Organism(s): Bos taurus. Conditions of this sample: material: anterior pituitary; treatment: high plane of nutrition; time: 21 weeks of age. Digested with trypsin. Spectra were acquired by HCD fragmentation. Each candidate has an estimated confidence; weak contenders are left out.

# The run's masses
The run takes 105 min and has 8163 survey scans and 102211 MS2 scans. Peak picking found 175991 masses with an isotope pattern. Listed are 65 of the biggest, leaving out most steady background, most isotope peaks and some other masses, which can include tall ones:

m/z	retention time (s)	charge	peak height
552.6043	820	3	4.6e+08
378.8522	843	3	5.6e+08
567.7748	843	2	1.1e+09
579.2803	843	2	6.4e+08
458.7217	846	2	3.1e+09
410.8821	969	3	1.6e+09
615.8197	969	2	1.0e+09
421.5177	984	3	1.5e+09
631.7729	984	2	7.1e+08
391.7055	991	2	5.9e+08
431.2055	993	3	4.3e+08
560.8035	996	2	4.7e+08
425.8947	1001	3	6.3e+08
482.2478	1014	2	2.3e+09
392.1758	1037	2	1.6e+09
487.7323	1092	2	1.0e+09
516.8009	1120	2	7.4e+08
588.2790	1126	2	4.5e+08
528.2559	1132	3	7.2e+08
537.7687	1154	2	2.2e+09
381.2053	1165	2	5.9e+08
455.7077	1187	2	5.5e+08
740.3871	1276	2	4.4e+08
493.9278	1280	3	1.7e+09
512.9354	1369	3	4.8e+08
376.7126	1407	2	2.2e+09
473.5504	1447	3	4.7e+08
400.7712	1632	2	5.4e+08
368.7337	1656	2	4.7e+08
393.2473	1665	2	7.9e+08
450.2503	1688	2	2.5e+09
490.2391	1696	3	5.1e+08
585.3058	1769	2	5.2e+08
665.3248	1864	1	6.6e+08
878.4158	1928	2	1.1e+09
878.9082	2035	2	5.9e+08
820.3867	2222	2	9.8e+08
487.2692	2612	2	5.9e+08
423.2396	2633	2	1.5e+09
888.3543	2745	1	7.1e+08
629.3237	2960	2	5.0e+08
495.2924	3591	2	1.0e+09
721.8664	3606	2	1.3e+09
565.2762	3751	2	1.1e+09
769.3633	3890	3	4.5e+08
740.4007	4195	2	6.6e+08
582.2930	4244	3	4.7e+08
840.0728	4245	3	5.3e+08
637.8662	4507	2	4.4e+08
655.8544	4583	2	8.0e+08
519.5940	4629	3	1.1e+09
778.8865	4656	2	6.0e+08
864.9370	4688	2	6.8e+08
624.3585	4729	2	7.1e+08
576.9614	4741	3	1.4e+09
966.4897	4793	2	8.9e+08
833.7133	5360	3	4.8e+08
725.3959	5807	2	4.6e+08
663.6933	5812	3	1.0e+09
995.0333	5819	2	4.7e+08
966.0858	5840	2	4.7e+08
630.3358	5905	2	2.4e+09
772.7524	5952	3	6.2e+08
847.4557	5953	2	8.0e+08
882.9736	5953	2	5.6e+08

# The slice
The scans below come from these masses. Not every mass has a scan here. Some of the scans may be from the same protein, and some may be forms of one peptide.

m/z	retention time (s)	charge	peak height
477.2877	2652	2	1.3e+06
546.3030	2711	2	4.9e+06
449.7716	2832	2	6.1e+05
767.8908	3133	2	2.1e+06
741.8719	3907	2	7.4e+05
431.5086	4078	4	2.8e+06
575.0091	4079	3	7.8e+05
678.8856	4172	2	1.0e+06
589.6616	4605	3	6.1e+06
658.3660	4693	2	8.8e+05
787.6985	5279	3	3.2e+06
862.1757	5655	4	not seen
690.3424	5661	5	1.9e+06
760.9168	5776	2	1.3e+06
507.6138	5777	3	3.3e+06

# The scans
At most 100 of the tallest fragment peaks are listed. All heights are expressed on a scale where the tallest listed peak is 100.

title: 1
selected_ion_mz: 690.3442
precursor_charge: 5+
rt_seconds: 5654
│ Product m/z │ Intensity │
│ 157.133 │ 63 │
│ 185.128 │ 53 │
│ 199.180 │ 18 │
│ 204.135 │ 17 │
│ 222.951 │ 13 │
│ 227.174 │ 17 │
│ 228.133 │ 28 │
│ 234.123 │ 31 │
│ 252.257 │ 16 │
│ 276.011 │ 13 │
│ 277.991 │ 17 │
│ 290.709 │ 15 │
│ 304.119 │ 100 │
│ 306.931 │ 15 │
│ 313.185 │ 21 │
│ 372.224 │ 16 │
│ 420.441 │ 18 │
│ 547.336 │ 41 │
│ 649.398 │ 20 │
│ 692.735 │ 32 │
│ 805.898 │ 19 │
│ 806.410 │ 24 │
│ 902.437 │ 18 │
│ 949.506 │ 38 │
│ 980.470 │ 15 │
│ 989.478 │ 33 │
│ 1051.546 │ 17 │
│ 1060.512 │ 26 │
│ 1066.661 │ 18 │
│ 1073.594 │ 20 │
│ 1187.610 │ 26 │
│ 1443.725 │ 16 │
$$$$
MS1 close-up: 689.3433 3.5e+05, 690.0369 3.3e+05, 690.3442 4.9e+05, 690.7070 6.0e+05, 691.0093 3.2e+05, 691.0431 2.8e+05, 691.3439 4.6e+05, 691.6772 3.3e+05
Labelled peaks: 547.336 -> y4; 949.506 -> b10; 228.133 -> LGG internal; 1187.610 -> y9; 649.398 -> b6; 199.180 -> a2; 227.174 -> b2; 980.470 -> y16^2
Match: LITHALGGEGYLNFMGNEFGHPEWLDFPRK selected as M+2 - 60%

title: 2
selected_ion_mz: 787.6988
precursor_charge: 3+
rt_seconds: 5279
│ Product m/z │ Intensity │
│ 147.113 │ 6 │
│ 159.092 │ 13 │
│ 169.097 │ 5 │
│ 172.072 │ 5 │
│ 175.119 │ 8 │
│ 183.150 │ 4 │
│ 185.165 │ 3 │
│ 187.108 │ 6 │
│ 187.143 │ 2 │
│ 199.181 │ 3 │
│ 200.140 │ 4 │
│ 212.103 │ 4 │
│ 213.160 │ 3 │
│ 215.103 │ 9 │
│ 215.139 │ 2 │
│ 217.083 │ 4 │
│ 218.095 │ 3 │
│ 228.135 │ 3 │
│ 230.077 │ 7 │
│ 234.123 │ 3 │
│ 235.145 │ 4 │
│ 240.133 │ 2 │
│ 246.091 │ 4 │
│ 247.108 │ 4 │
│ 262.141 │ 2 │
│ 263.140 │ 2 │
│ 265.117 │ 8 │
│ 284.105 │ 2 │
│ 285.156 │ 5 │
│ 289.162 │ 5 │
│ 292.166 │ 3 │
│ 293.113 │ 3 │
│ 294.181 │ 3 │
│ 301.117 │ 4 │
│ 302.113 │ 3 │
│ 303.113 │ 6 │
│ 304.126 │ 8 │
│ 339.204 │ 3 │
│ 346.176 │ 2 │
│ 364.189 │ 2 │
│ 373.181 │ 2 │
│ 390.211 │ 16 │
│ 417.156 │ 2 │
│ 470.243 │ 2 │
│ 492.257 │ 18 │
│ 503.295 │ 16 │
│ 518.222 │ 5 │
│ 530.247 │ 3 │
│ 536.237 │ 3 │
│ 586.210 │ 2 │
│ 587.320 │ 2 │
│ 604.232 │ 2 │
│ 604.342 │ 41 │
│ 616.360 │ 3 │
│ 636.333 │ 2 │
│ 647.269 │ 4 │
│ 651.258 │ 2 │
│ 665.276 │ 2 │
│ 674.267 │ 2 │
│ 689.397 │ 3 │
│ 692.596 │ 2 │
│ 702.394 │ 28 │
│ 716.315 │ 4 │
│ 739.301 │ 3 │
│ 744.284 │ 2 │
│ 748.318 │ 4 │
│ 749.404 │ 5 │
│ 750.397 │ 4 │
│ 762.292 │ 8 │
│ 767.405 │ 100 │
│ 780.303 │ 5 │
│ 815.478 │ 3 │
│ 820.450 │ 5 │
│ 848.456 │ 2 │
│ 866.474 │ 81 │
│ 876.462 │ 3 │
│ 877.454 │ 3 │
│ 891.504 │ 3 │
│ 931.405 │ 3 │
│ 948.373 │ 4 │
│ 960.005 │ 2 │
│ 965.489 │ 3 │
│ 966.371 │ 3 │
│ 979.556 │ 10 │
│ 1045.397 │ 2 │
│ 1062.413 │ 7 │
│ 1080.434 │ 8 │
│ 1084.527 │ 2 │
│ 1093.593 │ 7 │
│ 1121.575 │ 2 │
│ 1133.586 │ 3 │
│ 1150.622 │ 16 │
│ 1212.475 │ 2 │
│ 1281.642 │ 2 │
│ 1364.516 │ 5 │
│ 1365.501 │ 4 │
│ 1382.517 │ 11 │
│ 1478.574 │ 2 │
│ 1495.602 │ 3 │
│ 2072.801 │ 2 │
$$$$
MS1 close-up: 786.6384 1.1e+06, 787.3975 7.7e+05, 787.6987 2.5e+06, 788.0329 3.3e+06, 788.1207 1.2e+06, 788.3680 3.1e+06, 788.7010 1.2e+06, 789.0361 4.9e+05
Labelled peaks: 767.405 -> y6; 866.474 -> y7; 604.342 -> y5; 503.295 -> y4; 390.211 -> y3; 1150.622 -> y10; 159.092 -> immonium W; 1382.517 -> b11; 979.556 -> y8; 1080.434 -> b8; 265.117 -> a2; 762.292 -> b6-18; 175.119 -> y1; 1093.593 -> y9; 1062.413 -> b8-18; 303.113 -> NMG internal; 1364.516 -> b11-18; 285.156 -> GNI internal; 289.162 -> y2; 172.072 -> GN internal; 780.303 -> b6; 749.404 -> y6-18; 518.222 -> b4-18; 1365.501 -> b11-17; 235.145 -> VY-28 internal; 647.269 -> b5-18; 748.318 -> b12^2; 948.373 -> b7-18; 200.140 -> NI-28 internal; 246.091 -> NM internal; 966.371 -> b7; 1133.586 -> y10-17; 739.301 -> b12-18^2; 185.165 -> IV-28 internal; 293.113 -> b2; 228.135 -> NI internal; 218.095 -> NM-28 internal; 213.160 -> IV internal; 1495.602 -> b12; 292.166 -> YK internal; 536.237 -> b4; 302.113 -> DW internal; 263.140 -> VY internal; 665.276 -> b5; 1478.574 -> b12-17; 215.139 -> TL internal; 848.456 -> y7-18; 373.181 -> y3-17; 187.143 -> TL-28 internal; 346.176 -> VYT-18 internal; 364.189 -> VYT internal; 417.156 -> NMGN internal; 587.320 -> y5-17
Match: EYKDEDWNMGNIVYTLTNR - 99%

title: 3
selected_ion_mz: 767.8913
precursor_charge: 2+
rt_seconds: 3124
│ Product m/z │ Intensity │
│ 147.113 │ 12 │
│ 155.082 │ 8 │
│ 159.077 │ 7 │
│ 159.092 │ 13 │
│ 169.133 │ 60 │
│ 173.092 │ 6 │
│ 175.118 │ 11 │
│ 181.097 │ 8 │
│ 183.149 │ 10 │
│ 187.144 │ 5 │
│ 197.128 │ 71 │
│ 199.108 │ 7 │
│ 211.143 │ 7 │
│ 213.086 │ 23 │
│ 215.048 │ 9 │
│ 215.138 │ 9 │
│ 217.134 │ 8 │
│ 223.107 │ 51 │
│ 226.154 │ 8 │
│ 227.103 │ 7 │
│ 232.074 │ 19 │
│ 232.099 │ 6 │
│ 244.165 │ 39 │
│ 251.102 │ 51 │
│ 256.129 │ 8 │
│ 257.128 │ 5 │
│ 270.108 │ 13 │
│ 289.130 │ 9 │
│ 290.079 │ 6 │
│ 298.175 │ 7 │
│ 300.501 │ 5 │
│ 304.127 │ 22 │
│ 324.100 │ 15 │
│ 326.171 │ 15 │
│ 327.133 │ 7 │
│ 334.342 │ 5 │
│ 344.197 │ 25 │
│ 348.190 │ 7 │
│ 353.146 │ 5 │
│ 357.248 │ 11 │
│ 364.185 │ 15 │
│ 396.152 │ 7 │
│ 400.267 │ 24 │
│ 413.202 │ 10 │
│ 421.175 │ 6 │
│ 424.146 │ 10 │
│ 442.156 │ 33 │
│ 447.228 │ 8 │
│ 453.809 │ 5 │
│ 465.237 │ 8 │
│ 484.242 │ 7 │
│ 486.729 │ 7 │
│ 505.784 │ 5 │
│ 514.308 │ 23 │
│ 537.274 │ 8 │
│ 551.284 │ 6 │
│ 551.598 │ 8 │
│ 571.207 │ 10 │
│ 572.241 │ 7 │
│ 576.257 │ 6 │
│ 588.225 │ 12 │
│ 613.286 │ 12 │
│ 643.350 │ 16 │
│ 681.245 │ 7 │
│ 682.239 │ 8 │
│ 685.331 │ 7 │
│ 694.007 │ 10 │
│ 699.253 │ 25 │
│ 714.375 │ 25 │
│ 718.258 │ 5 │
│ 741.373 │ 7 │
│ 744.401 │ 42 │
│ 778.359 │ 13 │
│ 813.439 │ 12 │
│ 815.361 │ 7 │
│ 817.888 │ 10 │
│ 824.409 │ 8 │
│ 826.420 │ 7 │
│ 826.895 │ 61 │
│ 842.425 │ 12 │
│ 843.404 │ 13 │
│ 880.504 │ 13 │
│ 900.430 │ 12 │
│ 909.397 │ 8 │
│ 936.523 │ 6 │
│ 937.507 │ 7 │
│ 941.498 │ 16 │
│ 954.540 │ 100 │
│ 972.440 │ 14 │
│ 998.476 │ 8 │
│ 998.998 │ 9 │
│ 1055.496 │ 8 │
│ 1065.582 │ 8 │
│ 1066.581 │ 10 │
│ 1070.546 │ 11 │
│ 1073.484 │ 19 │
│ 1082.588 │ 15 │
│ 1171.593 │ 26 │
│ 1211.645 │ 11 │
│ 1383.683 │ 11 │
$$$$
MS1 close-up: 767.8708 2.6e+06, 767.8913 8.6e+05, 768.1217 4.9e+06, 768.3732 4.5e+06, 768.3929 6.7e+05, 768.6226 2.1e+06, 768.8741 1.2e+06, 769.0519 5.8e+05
Labelled peaks: 251.102 -> b2; 223.107 -> a2; 244.165 -> y2; 1171.593 -> y10; 714.375 -> y6; 941.498 -> y8; 364.185 -> b3; 147.113 -> y1; 813.439 -> y7; 357.248 -> y3; 1070.546 -> y9; 226.154 -> y2-18; 465.237 -> b4; 576.257 -> b5-18
Match: SYLTEQVNQDLPK - 99%

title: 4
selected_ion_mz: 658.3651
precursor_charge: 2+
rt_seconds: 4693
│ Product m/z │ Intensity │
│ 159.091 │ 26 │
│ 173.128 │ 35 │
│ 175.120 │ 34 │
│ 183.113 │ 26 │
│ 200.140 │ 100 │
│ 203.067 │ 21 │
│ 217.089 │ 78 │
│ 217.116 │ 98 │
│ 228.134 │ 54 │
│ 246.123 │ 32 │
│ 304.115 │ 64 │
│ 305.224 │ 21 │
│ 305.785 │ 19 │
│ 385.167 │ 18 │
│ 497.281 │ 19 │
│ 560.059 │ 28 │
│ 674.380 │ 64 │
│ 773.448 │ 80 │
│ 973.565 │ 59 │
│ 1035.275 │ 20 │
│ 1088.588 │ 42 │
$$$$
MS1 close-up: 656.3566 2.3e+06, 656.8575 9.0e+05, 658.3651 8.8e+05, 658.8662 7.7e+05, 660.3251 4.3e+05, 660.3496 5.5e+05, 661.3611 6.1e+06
Labelled peaks: 200.140 -> a2; 773.448 -> y7; 674.380 -> y6; 973.565 -> y9; 228.134 -> b2; 1088.588 -> y10; 175.120 -> y1; 203.067 -> DS internal
Match: NLDSIVSVIAER - 90%

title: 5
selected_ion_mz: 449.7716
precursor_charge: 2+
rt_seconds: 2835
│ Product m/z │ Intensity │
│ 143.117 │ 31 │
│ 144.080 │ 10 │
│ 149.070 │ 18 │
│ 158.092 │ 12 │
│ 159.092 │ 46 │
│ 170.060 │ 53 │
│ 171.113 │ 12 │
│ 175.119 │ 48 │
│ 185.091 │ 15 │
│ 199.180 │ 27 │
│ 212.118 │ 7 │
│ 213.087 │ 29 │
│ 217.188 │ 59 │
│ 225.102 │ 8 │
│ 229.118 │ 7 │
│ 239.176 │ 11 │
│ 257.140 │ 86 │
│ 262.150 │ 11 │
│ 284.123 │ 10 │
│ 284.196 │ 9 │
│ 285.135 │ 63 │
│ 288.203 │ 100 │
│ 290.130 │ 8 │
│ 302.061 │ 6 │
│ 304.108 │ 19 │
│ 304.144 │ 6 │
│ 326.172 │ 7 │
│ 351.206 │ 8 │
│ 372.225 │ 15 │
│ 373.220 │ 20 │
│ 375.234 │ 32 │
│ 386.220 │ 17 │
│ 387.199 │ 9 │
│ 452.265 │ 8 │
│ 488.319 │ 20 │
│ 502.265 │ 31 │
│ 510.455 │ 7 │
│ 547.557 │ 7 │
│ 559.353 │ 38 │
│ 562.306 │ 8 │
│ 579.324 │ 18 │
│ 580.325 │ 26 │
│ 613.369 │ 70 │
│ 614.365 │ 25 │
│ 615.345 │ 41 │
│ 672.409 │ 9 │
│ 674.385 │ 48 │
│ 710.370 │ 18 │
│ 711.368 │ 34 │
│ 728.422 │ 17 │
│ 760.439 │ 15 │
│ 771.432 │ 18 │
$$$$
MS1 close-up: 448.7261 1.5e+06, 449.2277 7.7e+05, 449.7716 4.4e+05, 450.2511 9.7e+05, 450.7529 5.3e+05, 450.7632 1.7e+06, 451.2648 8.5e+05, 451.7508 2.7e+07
Labelled peaks: 615.345 -> y5; 143.117 -> a2; 502.265 -> y4; 373.220 -> y3; 728.422 -> y6; 171.113 -> b2; 284.196 -> b3
Match: GLLLETRP - 90%
Probable second peptide in the scan: GAPDAILSR (2+), giving 175.119 -> y1; 262.150 -> y2; 375.234 -> y3; 488.319 -> y4; 559.353 -> y5; 674.385 -> y6; 771.432 -> y7

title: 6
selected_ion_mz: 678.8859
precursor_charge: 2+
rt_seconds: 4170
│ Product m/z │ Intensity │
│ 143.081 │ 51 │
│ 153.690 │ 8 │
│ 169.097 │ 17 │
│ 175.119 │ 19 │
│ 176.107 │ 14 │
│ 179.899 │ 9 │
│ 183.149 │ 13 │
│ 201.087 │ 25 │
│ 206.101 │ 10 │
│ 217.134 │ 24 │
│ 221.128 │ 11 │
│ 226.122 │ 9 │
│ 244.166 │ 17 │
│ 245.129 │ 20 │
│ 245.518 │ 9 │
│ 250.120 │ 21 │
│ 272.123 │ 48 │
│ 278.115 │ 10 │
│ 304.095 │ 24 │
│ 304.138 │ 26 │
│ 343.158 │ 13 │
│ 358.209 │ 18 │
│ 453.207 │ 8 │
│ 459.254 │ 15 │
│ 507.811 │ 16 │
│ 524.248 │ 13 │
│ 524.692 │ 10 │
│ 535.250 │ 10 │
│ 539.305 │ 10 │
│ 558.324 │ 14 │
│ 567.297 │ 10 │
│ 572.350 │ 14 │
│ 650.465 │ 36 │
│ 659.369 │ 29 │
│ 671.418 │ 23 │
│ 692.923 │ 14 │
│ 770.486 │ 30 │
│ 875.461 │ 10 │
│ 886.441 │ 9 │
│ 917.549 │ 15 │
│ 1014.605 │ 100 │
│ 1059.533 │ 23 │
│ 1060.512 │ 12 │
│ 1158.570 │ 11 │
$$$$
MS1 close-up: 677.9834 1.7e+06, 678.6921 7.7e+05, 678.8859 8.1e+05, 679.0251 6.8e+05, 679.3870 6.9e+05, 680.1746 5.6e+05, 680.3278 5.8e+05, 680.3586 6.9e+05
Labelled peaks: 1014.605 -> y9; 143.081 -> b2; 272.123 -> b3; 770.486 -> y7; 671.418 -> y6; 175.119 -> y1; 507.811 -> y9^2; 917.549 -> y8; 572.350 -> y5; 343.158 -> b4
Match: AAEAPFVVNAVIR - 99%

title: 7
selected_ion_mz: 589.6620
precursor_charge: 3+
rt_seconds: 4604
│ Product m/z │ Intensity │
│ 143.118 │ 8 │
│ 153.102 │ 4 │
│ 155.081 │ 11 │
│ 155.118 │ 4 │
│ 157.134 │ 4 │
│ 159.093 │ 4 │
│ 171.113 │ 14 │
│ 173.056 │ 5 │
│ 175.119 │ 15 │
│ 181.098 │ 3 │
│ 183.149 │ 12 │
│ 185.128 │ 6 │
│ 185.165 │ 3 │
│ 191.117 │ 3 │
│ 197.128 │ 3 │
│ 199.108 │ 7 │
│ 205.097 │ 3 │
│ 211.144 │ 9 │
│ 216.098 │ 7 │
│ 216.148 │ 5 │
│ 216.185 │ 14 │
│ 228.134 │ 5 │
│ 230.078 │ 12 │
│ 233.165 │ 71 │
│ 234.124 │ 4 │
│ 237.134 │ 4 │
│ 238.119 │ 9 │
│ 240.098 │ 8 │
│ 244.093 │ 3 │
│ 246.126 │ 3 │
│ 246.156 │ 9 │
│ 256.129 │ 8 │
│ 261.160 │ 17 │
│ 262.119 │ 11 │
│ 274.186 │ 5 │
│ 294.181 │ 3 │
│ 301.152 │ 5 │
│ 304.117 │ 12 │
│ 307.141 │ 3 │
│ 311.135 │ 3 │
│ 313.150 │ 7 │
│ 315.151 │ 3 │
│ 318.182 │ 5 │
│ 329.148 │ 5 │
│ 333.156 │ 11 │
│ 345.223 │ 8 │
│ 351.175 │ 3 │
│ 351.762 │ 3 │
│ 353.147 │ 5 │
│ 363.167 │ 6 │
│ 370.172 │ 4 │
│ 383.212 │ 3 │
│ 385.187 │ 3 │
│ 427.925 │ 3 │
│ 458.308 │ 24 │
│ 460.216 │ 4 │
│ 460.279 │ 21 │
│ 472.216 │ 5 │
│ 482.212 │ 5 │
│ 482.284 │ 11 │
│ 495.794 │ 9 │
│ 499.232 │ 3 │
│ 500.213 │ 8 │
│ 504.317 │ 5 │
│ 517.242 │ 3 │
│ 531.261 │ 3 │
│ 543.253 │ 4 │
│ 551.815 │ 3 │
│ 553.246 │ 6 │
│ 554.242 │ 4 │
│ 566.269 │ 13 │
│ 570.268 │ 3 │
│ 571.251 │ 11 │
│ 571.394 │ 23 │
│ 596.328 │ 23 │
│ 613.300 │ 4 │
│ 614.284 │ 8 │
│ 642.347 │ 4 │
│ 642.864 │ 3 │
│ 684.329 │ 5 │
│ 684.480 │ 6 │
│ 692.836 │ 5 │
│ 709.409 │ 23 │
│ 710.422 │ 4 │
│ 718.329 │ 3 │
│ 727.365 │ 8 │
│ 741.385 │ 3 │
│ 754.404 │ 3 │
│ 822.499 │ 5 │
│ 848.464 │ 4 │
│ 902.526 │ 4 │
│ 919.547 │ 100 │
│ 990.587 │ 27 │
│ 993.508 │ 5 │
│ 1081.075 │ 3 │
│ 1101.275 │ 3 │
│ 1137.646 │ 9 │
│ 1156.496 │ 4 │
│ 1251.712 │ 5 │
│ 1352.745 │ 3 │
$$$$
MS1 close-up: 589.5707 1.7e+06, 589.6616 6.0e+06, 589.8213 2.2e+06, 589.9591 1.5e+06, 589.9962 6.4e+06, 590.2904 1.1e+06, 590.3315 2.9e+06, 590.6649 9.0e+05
Labelled peaks: 919.547 -> y8; 233.165 -> a2; 990.587 -> y9; 709.409 -> y6; 596.328 -> y5; 460.279 -> y8^2; 261.160 -> b2; 175.119 -> y1; 171.113 -> VA internal; 183.149 -> PI-28 internal; 262.119 -> NF internal; 482.284 -> y4; 155.081 -> GP internal; 333.156 -> NFA internal; 211.144 -> PI internal; 495.794 -> y9^2; 246.156 -> y2; 1137.646 -> y10; 238.119 -> GPT-18 internal; 345.223 -> y3; 143.118 -> VA-28 internal; 256.129 -> GPT internal; 313.150 -> PTN internal; 199.108 -> PT internal; 216.098 -> TN internal; 363.167 -> TNF internal; 822.499 -> y7; 318.182 -> b3; 228.134 -> IN internal; 234.124 -> NF-28 internal; 460.216 -> PTNF internal; 370.172 -> GPTN internal; 613.300 -> b6-17; 237.134 -> HV internal; 902.526 -> y8-17; 205.097 -> FG internal; 181.098 -> PT-18 internal; 1352.745 -> y12; 531.261 -> PTNFA internal; 351.175 -> NHV internal
Match: LFGPTNFAPIINHVAR - 99%
Probable second peptide in the scan: DGGVAIVDQWIC(+57.02)AHAR (3+), giving 173.056 -> b2; 230.078 -> b3; 329.148 -> b4; 614.284 -> y5; 727.365 -> b8

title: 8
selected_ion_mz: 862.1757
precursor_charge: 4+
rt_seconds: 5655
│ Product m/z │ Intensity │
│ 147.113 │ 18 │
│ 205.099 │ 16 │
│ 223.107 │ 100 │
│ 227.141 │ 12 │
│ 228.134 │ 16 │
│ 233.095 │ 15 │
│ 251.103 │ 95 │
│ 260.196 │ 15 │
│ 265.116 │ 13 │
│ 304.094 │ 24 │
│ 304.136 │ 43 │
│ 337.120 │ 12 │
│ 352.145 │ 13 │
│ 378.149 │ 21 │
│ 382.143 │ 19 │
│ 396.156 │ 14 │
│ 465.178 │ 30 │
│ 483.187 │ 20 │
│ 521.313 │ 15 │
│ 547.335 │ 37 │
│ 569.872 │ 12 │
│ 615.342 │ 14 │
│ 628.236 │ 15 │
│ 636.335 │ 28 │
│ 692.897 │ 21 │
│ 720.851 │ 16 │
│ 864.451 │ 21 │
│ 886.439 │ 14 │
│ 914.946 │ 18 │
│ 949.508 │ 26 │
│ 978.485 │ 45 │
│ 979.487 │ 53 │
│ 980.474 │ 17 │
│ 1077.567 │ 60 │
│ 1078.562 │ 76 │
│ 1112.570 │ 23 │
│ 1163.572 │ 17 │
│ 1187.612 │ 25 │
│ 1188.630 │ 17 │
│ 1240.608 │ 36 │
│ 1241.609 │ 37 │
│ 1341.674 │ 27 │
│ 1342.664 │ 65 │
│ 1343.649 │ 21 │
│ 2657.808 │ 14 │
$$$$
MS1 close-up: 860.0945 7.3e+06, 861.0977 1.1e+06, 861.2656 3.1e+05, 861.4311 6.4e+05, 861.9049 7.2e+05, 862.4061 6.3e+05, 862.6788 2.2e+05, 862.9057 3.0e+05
Labelled peaks: 547.335 -> y4; 949.508 -> b10; 1187.612 -> y9; 1112.570 -> b11; 147.113 -> y1; 914.946 -> y15^2; 980.474 -> y16^2; 886.439 -> y14^2
Match: LITHALGGEGYLNFMGNEFGHPEWLDFPRK - 90%
Probable second peptide in the scan: SYMTYVDNIDNFLK (2+), giving 251.103 -> b2; 260.196 -> y2; 382.143 -> b3; 483.187 -> b4; 636.335 -> y5; 978.485 -> y8; 1341.674 -> y11

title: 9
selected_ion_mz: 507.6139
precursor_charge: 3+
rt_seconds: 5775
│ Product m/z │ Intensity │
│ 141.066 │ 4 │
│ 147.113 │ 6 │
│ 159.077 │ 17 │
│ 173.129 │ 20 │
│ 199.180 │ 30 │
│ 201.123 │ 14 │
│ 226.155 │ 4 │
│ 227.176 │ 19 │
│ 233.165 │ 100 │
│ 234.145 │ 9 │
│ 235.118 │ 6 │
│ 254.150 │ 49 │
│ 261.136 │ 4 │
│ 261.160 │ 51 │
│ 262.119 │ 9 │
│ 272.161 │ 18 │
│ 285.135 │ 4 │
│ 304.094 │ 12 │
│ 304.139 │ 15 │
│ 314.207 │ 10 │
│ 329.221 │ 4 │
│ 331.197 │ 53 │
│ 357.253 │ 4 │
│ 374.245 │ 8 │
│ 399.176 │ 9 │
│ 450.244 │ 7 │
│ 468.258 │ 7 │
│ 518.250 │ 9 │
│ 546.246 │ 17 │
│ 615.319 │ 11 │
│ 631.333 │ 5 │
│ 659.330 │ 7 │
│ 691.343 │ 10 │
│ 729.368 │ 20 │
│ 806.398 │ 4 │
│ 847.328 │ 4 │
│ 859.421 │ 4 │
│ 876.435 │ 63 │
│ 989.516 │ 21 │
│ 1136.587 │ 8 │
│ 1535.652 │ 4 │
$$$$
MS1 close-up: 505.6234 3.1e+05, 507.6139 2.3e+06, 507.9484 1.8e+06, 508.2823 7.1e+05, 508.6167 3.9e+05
Labelled peaks: 233.165 -> LF-28 internal; 876.435 -> y7; 331.197 -> y3; 261.160 -> LF internal; 254.150 -> b3-18; 199.180 -> LL-28 internal; 989.516 -> y8; 173.129 -> SL-28 internal; 729.368 -> y6; 227.176 -> LL internal; 272.161 -> b3; 546.246 -> FNFH internal; 159.077 -> b2; 201.123 -> SL internal; 615.319 -> y5; 314.207 -> SLL internal; 234.145 -> y2; 399.176 -> NFH internal; 262.119 -> FN internal; 1136.587 -> y9; 374.245 -> LLF internal; 468.258 -> y4; 450.244 -> y4-18; 147.113 -> y1; 235.118 -> HP internal; 285.135 -> FH internal; 141.066 -> b2-18
Match: ASLLFIFNFHPSK - 99%

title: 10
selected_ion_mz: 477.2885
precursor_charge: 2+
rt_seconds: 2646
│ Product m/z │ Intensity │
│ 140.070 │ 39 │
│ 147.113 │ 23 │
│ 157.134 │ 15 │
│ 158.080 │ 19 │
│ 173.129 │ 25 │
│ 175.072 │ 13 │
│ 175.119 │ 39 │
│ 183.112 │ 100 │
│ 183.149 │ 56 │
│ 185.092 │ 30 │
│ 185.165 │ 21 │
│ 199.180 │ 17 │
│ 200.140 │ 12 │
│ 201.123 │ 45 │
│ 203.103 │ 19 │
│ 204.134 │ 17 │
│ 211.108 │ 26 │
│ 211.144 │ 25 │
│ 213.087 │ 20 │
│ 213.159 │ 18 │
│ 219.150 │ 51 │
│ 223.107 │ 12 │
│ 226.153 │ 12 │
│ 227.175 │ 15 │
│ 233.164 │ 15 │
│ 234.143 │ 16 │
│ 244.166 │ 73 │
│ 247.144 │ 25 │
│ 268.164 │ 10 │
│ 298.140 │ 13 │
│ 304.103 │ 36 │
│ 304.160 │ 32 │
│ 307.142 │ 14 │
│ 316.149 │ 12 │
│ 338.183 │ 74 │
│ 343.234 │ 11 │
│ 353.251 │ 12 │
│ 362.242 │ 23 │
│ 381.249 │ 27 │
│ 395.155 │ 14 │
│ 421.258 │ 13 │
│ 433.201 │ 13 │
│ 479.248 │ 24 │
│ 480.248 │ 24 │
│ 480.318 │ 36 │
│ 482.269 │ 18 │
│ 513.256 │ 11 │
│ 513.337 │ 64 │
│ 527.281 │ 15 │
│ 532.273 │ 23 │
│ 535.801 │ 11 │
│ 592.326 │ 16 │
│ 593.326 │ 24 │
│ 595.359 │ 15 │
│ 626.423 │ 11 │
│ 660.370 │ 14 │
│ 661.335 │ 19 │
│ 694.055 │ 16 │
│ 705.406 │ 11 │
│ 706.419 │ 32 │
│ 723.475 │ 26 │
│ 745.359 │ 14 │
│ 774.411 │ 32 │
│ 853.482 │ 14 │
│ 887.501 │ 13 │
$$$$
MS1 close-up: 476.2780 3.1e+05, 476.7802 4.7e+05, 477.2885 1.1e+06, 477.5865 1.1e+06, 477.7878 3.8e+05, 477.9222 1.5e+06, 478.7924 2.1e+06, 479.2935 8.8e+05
Labelled peaks: 244.166 -> y2; 513.337 -> y5; 480.318 -> PIGLV internal; 381.249 -> PIGL internal; 723.475 -> y7; 480.248 -> b5-18; 593.326 -> b6-18; 362.242 -> y7^2; 147.113 -> y1; 213.087 -> b2-18; 203.103 -> a2; 343.234 -> y3; 626.423 -> y6; 268.164 -> PIG internal
Match: ETPIGLVPK - 90%
Probable second peptide in the scan: EVDSLLNKVEER (3+), giving 175.119 -> y1; 304.160 -> y2; 433.201 -> y3; 532.273 -> y4; 660.370 -> y5; 774.411 -> y6

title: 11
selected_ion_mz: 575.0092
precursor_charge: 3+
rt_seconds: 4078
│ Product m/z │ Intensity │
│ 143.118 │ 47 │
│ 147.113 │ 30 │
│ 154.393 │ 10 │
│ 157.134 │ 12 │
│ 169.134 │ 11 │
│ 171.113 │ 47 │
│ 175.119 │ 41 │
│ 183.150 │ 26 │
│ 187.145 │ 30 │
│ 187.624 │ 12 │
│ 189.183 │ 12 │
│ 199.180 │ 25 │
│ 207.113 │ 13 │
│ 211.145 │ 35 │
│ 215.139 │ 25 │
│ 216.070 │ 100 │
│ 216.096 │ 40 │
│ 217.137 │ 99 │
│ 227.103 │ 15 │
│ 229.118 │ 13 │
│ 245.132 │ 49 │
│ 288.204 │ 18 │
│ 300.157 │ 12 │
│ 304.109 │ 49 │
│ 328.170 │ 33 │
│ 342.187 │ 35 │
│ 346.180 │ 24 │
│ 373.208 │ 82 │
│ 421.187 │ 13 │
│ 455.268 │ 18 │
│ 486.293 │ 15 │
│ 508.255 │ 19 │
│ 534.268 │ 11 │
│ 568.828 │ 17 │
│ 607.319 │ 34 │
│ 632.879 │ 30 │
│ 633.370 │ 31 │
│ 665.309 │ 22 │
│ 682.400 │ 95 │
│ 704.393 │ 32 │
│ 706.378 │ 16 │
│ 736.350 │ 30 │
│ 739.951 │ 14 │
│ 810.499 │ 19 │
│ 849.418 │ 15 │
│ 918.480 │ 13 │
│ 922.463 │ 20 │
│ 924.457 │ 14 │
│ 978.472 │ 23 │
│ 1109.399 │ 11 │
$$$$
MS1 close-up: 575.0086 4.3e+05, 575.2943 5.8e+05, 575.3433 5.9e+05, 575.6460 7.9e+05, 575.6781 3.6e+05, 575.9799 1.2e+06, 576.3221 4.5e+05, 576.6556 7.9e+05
Labelled peaks: 217.137 -> a2; 682.400 -> y7; 245.132 -> b2; 175.119 -> y1; 342.187 -> PLM internal; 328.170 -> b3-18; 632.879 -> y12^2; 346.180 -> b3; 810.499 -> y8; 455.268 -> LPLM internal; 739.951 -> y14^2
Match: MLTLPLMLKPGKPAGR - 90%
Probable second peptide in the scan: AVELAMIMDR (2+), giving 171.113 -> b2; 300.157 -> b3; 421.187 -> y3; 534.268 -> y4; 665.309 -> y5; 736.350 -> y6; 978.472 -> y8

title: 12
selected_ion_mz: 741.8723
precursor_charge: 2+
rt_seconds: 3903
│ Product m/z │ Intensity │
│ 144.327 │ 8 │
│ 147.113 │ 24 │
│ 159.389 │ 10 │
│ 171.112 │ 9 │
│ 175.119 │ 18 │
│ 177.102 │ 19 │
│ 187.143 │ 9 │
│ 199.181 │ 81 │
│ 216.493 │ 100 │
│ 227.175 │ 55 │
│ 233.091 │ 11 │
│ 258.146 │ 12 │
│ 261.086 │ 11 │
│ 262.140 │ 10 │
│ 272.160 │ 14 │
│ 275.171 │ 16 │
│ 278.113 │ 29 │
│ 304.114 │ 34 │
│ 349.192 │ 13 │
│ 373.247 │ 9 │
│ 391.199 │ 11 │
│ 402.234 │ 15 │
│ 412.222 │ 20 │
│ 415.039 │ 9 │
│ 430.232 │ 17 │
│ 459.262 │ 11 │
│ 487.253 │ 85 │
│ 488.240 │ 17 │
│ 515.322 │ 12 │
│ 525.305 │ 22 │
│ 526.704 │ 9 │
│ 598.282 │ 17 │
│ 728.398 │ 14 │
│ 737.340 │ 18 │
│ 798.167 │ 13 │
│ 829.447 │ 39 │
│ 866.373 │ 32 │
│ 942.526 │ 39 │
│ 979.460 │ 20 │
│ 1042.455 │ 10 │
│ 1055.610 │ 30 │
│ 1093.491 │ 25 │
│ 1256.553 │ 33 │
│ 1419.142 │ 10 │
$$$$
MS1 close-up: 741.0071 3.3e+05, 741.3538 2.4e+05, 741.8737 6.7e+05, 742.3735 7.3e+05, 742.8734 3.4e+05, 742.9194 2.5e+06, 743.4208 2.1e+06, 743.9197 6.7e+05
Labelled peaks: 487.253 -> b4-17; 199.181 -> a2; 227.175 -> b2; 1256.553 -> y10; 866.373 -> y7; 1093.491 -> y9; 147.113 -> y1; 979.460 -> y8; 737.340 -> y6; 728.398 -> b6-18; 349.192 -> y3; 391.199 -> LYN internal
Match: LLYNLEMEQMAK - 99%

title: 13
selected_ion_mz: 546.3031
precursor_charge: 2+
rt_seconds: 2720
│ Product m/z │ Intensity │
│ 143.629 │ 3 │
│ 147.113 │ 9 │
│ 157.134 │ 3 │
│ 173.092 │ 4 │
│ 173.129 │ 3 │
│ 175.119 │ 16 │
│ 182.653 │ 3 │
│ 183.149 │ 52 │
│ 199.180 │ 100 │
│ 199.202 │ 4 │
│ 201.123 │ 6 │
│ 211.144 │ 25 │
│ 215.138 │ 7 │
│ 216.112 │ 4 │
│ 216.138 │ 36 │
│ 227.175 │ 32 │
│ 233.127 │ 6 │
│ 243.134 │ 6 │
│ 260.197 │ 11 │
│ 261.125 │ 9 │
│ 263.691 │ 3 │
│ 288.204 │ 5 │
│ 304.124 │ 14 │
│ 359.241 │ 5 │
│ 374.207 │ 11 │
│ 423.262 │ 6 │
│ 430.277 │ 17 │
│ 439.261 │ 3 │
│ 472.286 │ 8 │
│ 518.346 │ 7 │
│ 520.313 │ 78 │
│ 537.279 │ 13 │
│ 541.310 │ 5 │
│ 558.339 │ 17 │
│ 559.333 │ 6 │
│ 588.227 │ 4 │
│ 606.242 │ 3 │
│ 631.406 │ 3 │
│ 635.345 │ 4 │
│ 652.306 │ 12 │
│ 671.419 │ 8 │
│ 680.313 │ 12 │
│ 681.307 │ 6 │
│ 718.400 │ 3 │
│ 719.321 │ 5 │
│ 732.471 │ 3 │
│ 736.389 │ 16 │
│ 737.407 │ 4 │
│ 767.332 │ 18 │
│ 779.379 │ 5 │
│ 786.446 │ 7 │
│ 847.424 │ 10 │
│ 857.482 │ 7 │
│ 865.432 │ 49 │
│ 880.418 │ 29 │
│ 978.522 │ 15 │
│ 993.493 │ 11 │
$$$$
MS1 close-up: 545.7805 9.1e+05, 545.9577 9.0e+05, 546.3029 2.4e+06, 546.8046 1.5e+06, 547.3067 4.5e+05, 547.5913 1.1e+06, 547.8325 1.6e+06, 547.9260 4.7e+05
Labelled peaks: 199.180 -> a2; 520.313 -> y4; 865.432 -> y7; 227.175 -> b2; 736.389 -> y6; 978.522 -> y8; 374.207 -> PYL internal; 260.197 -> y2; 847.424 -> y7-18; 147.113 -> y1; 261.125 -> PY internal; 215.138 -> LE-28 internal; 243.134 -> LE internal; 423.262 -> y3; 233.127 -> PY-28 internal; 635.345 -> y5; 439.261 -> b4-18
Match: LLETDPYLK - 99%

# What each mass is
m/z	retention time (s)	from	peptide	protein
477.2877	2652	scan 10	ETPIGLVPK	PCK2
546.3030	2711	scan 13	LLETDPYLK	GBE1
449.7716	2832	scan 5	GLLLETRP	FTO
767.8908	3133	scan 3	SYLTEQVNQDLPK	PCK2
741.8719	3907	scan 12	LLYNLEMEQMAK	ARFGEF1
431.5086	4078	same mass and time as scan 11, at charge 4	MLTLPLMLKPGKPAGR	CPNE1
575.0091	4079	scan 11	MLTLPLMLKPGKPAGR	CPNE1
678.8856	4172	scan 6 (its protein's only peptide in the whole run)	AAEAPFVVNAVIR	TMEM231 (rests on one peptide)
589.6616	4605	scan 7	LFGPTNFAPIINHVAR	CPNE1
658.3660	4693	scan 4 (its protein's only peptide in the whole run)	NLDSIVSVIAER	ALOX5 (rests on one peptide)
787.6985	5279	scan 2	EYKDEDWNMGNIVYTLTNR	GBE1
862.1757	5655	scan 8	LITHALGGEGYLNFMGNEFGHPEWLDFPRK	GBE1
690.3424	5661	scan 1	LITHALGGEGYLNFMGNEFGHPEWLDFPRK selected as M+2 (uncertain)	GBE1, if the peptide is right
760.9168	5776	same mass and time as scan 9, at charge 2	ASLLFIFNFHPSK	GBE1
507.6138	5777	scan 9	ASLLFIFNFHPSK	GBE1

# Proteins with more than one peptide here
- Scans 2, 8, 9 and 13: 4 peptides of 1,4-alpha-glucan-branching enzyme (GBE1, A0A3Q1MPG8). These scans cover residues 34-42, 452-470, 528-557 and 622-634 of its 705 residues. Scan 1 may belong here too.
- Scans 3 and 10: 2 peptides of Phosphoenolpyruvate carboxykinase [GTP], mitochondrial (PCK2, F1MDS3). These scans cover residues 570-578 and 612-624 of its 640 residues.
- Scans 7 and 11: 2 peptides of Copine-1 (CPNE1, Q08DB4). These scans cover residues 109-124 and 385-400 of its 537 residues.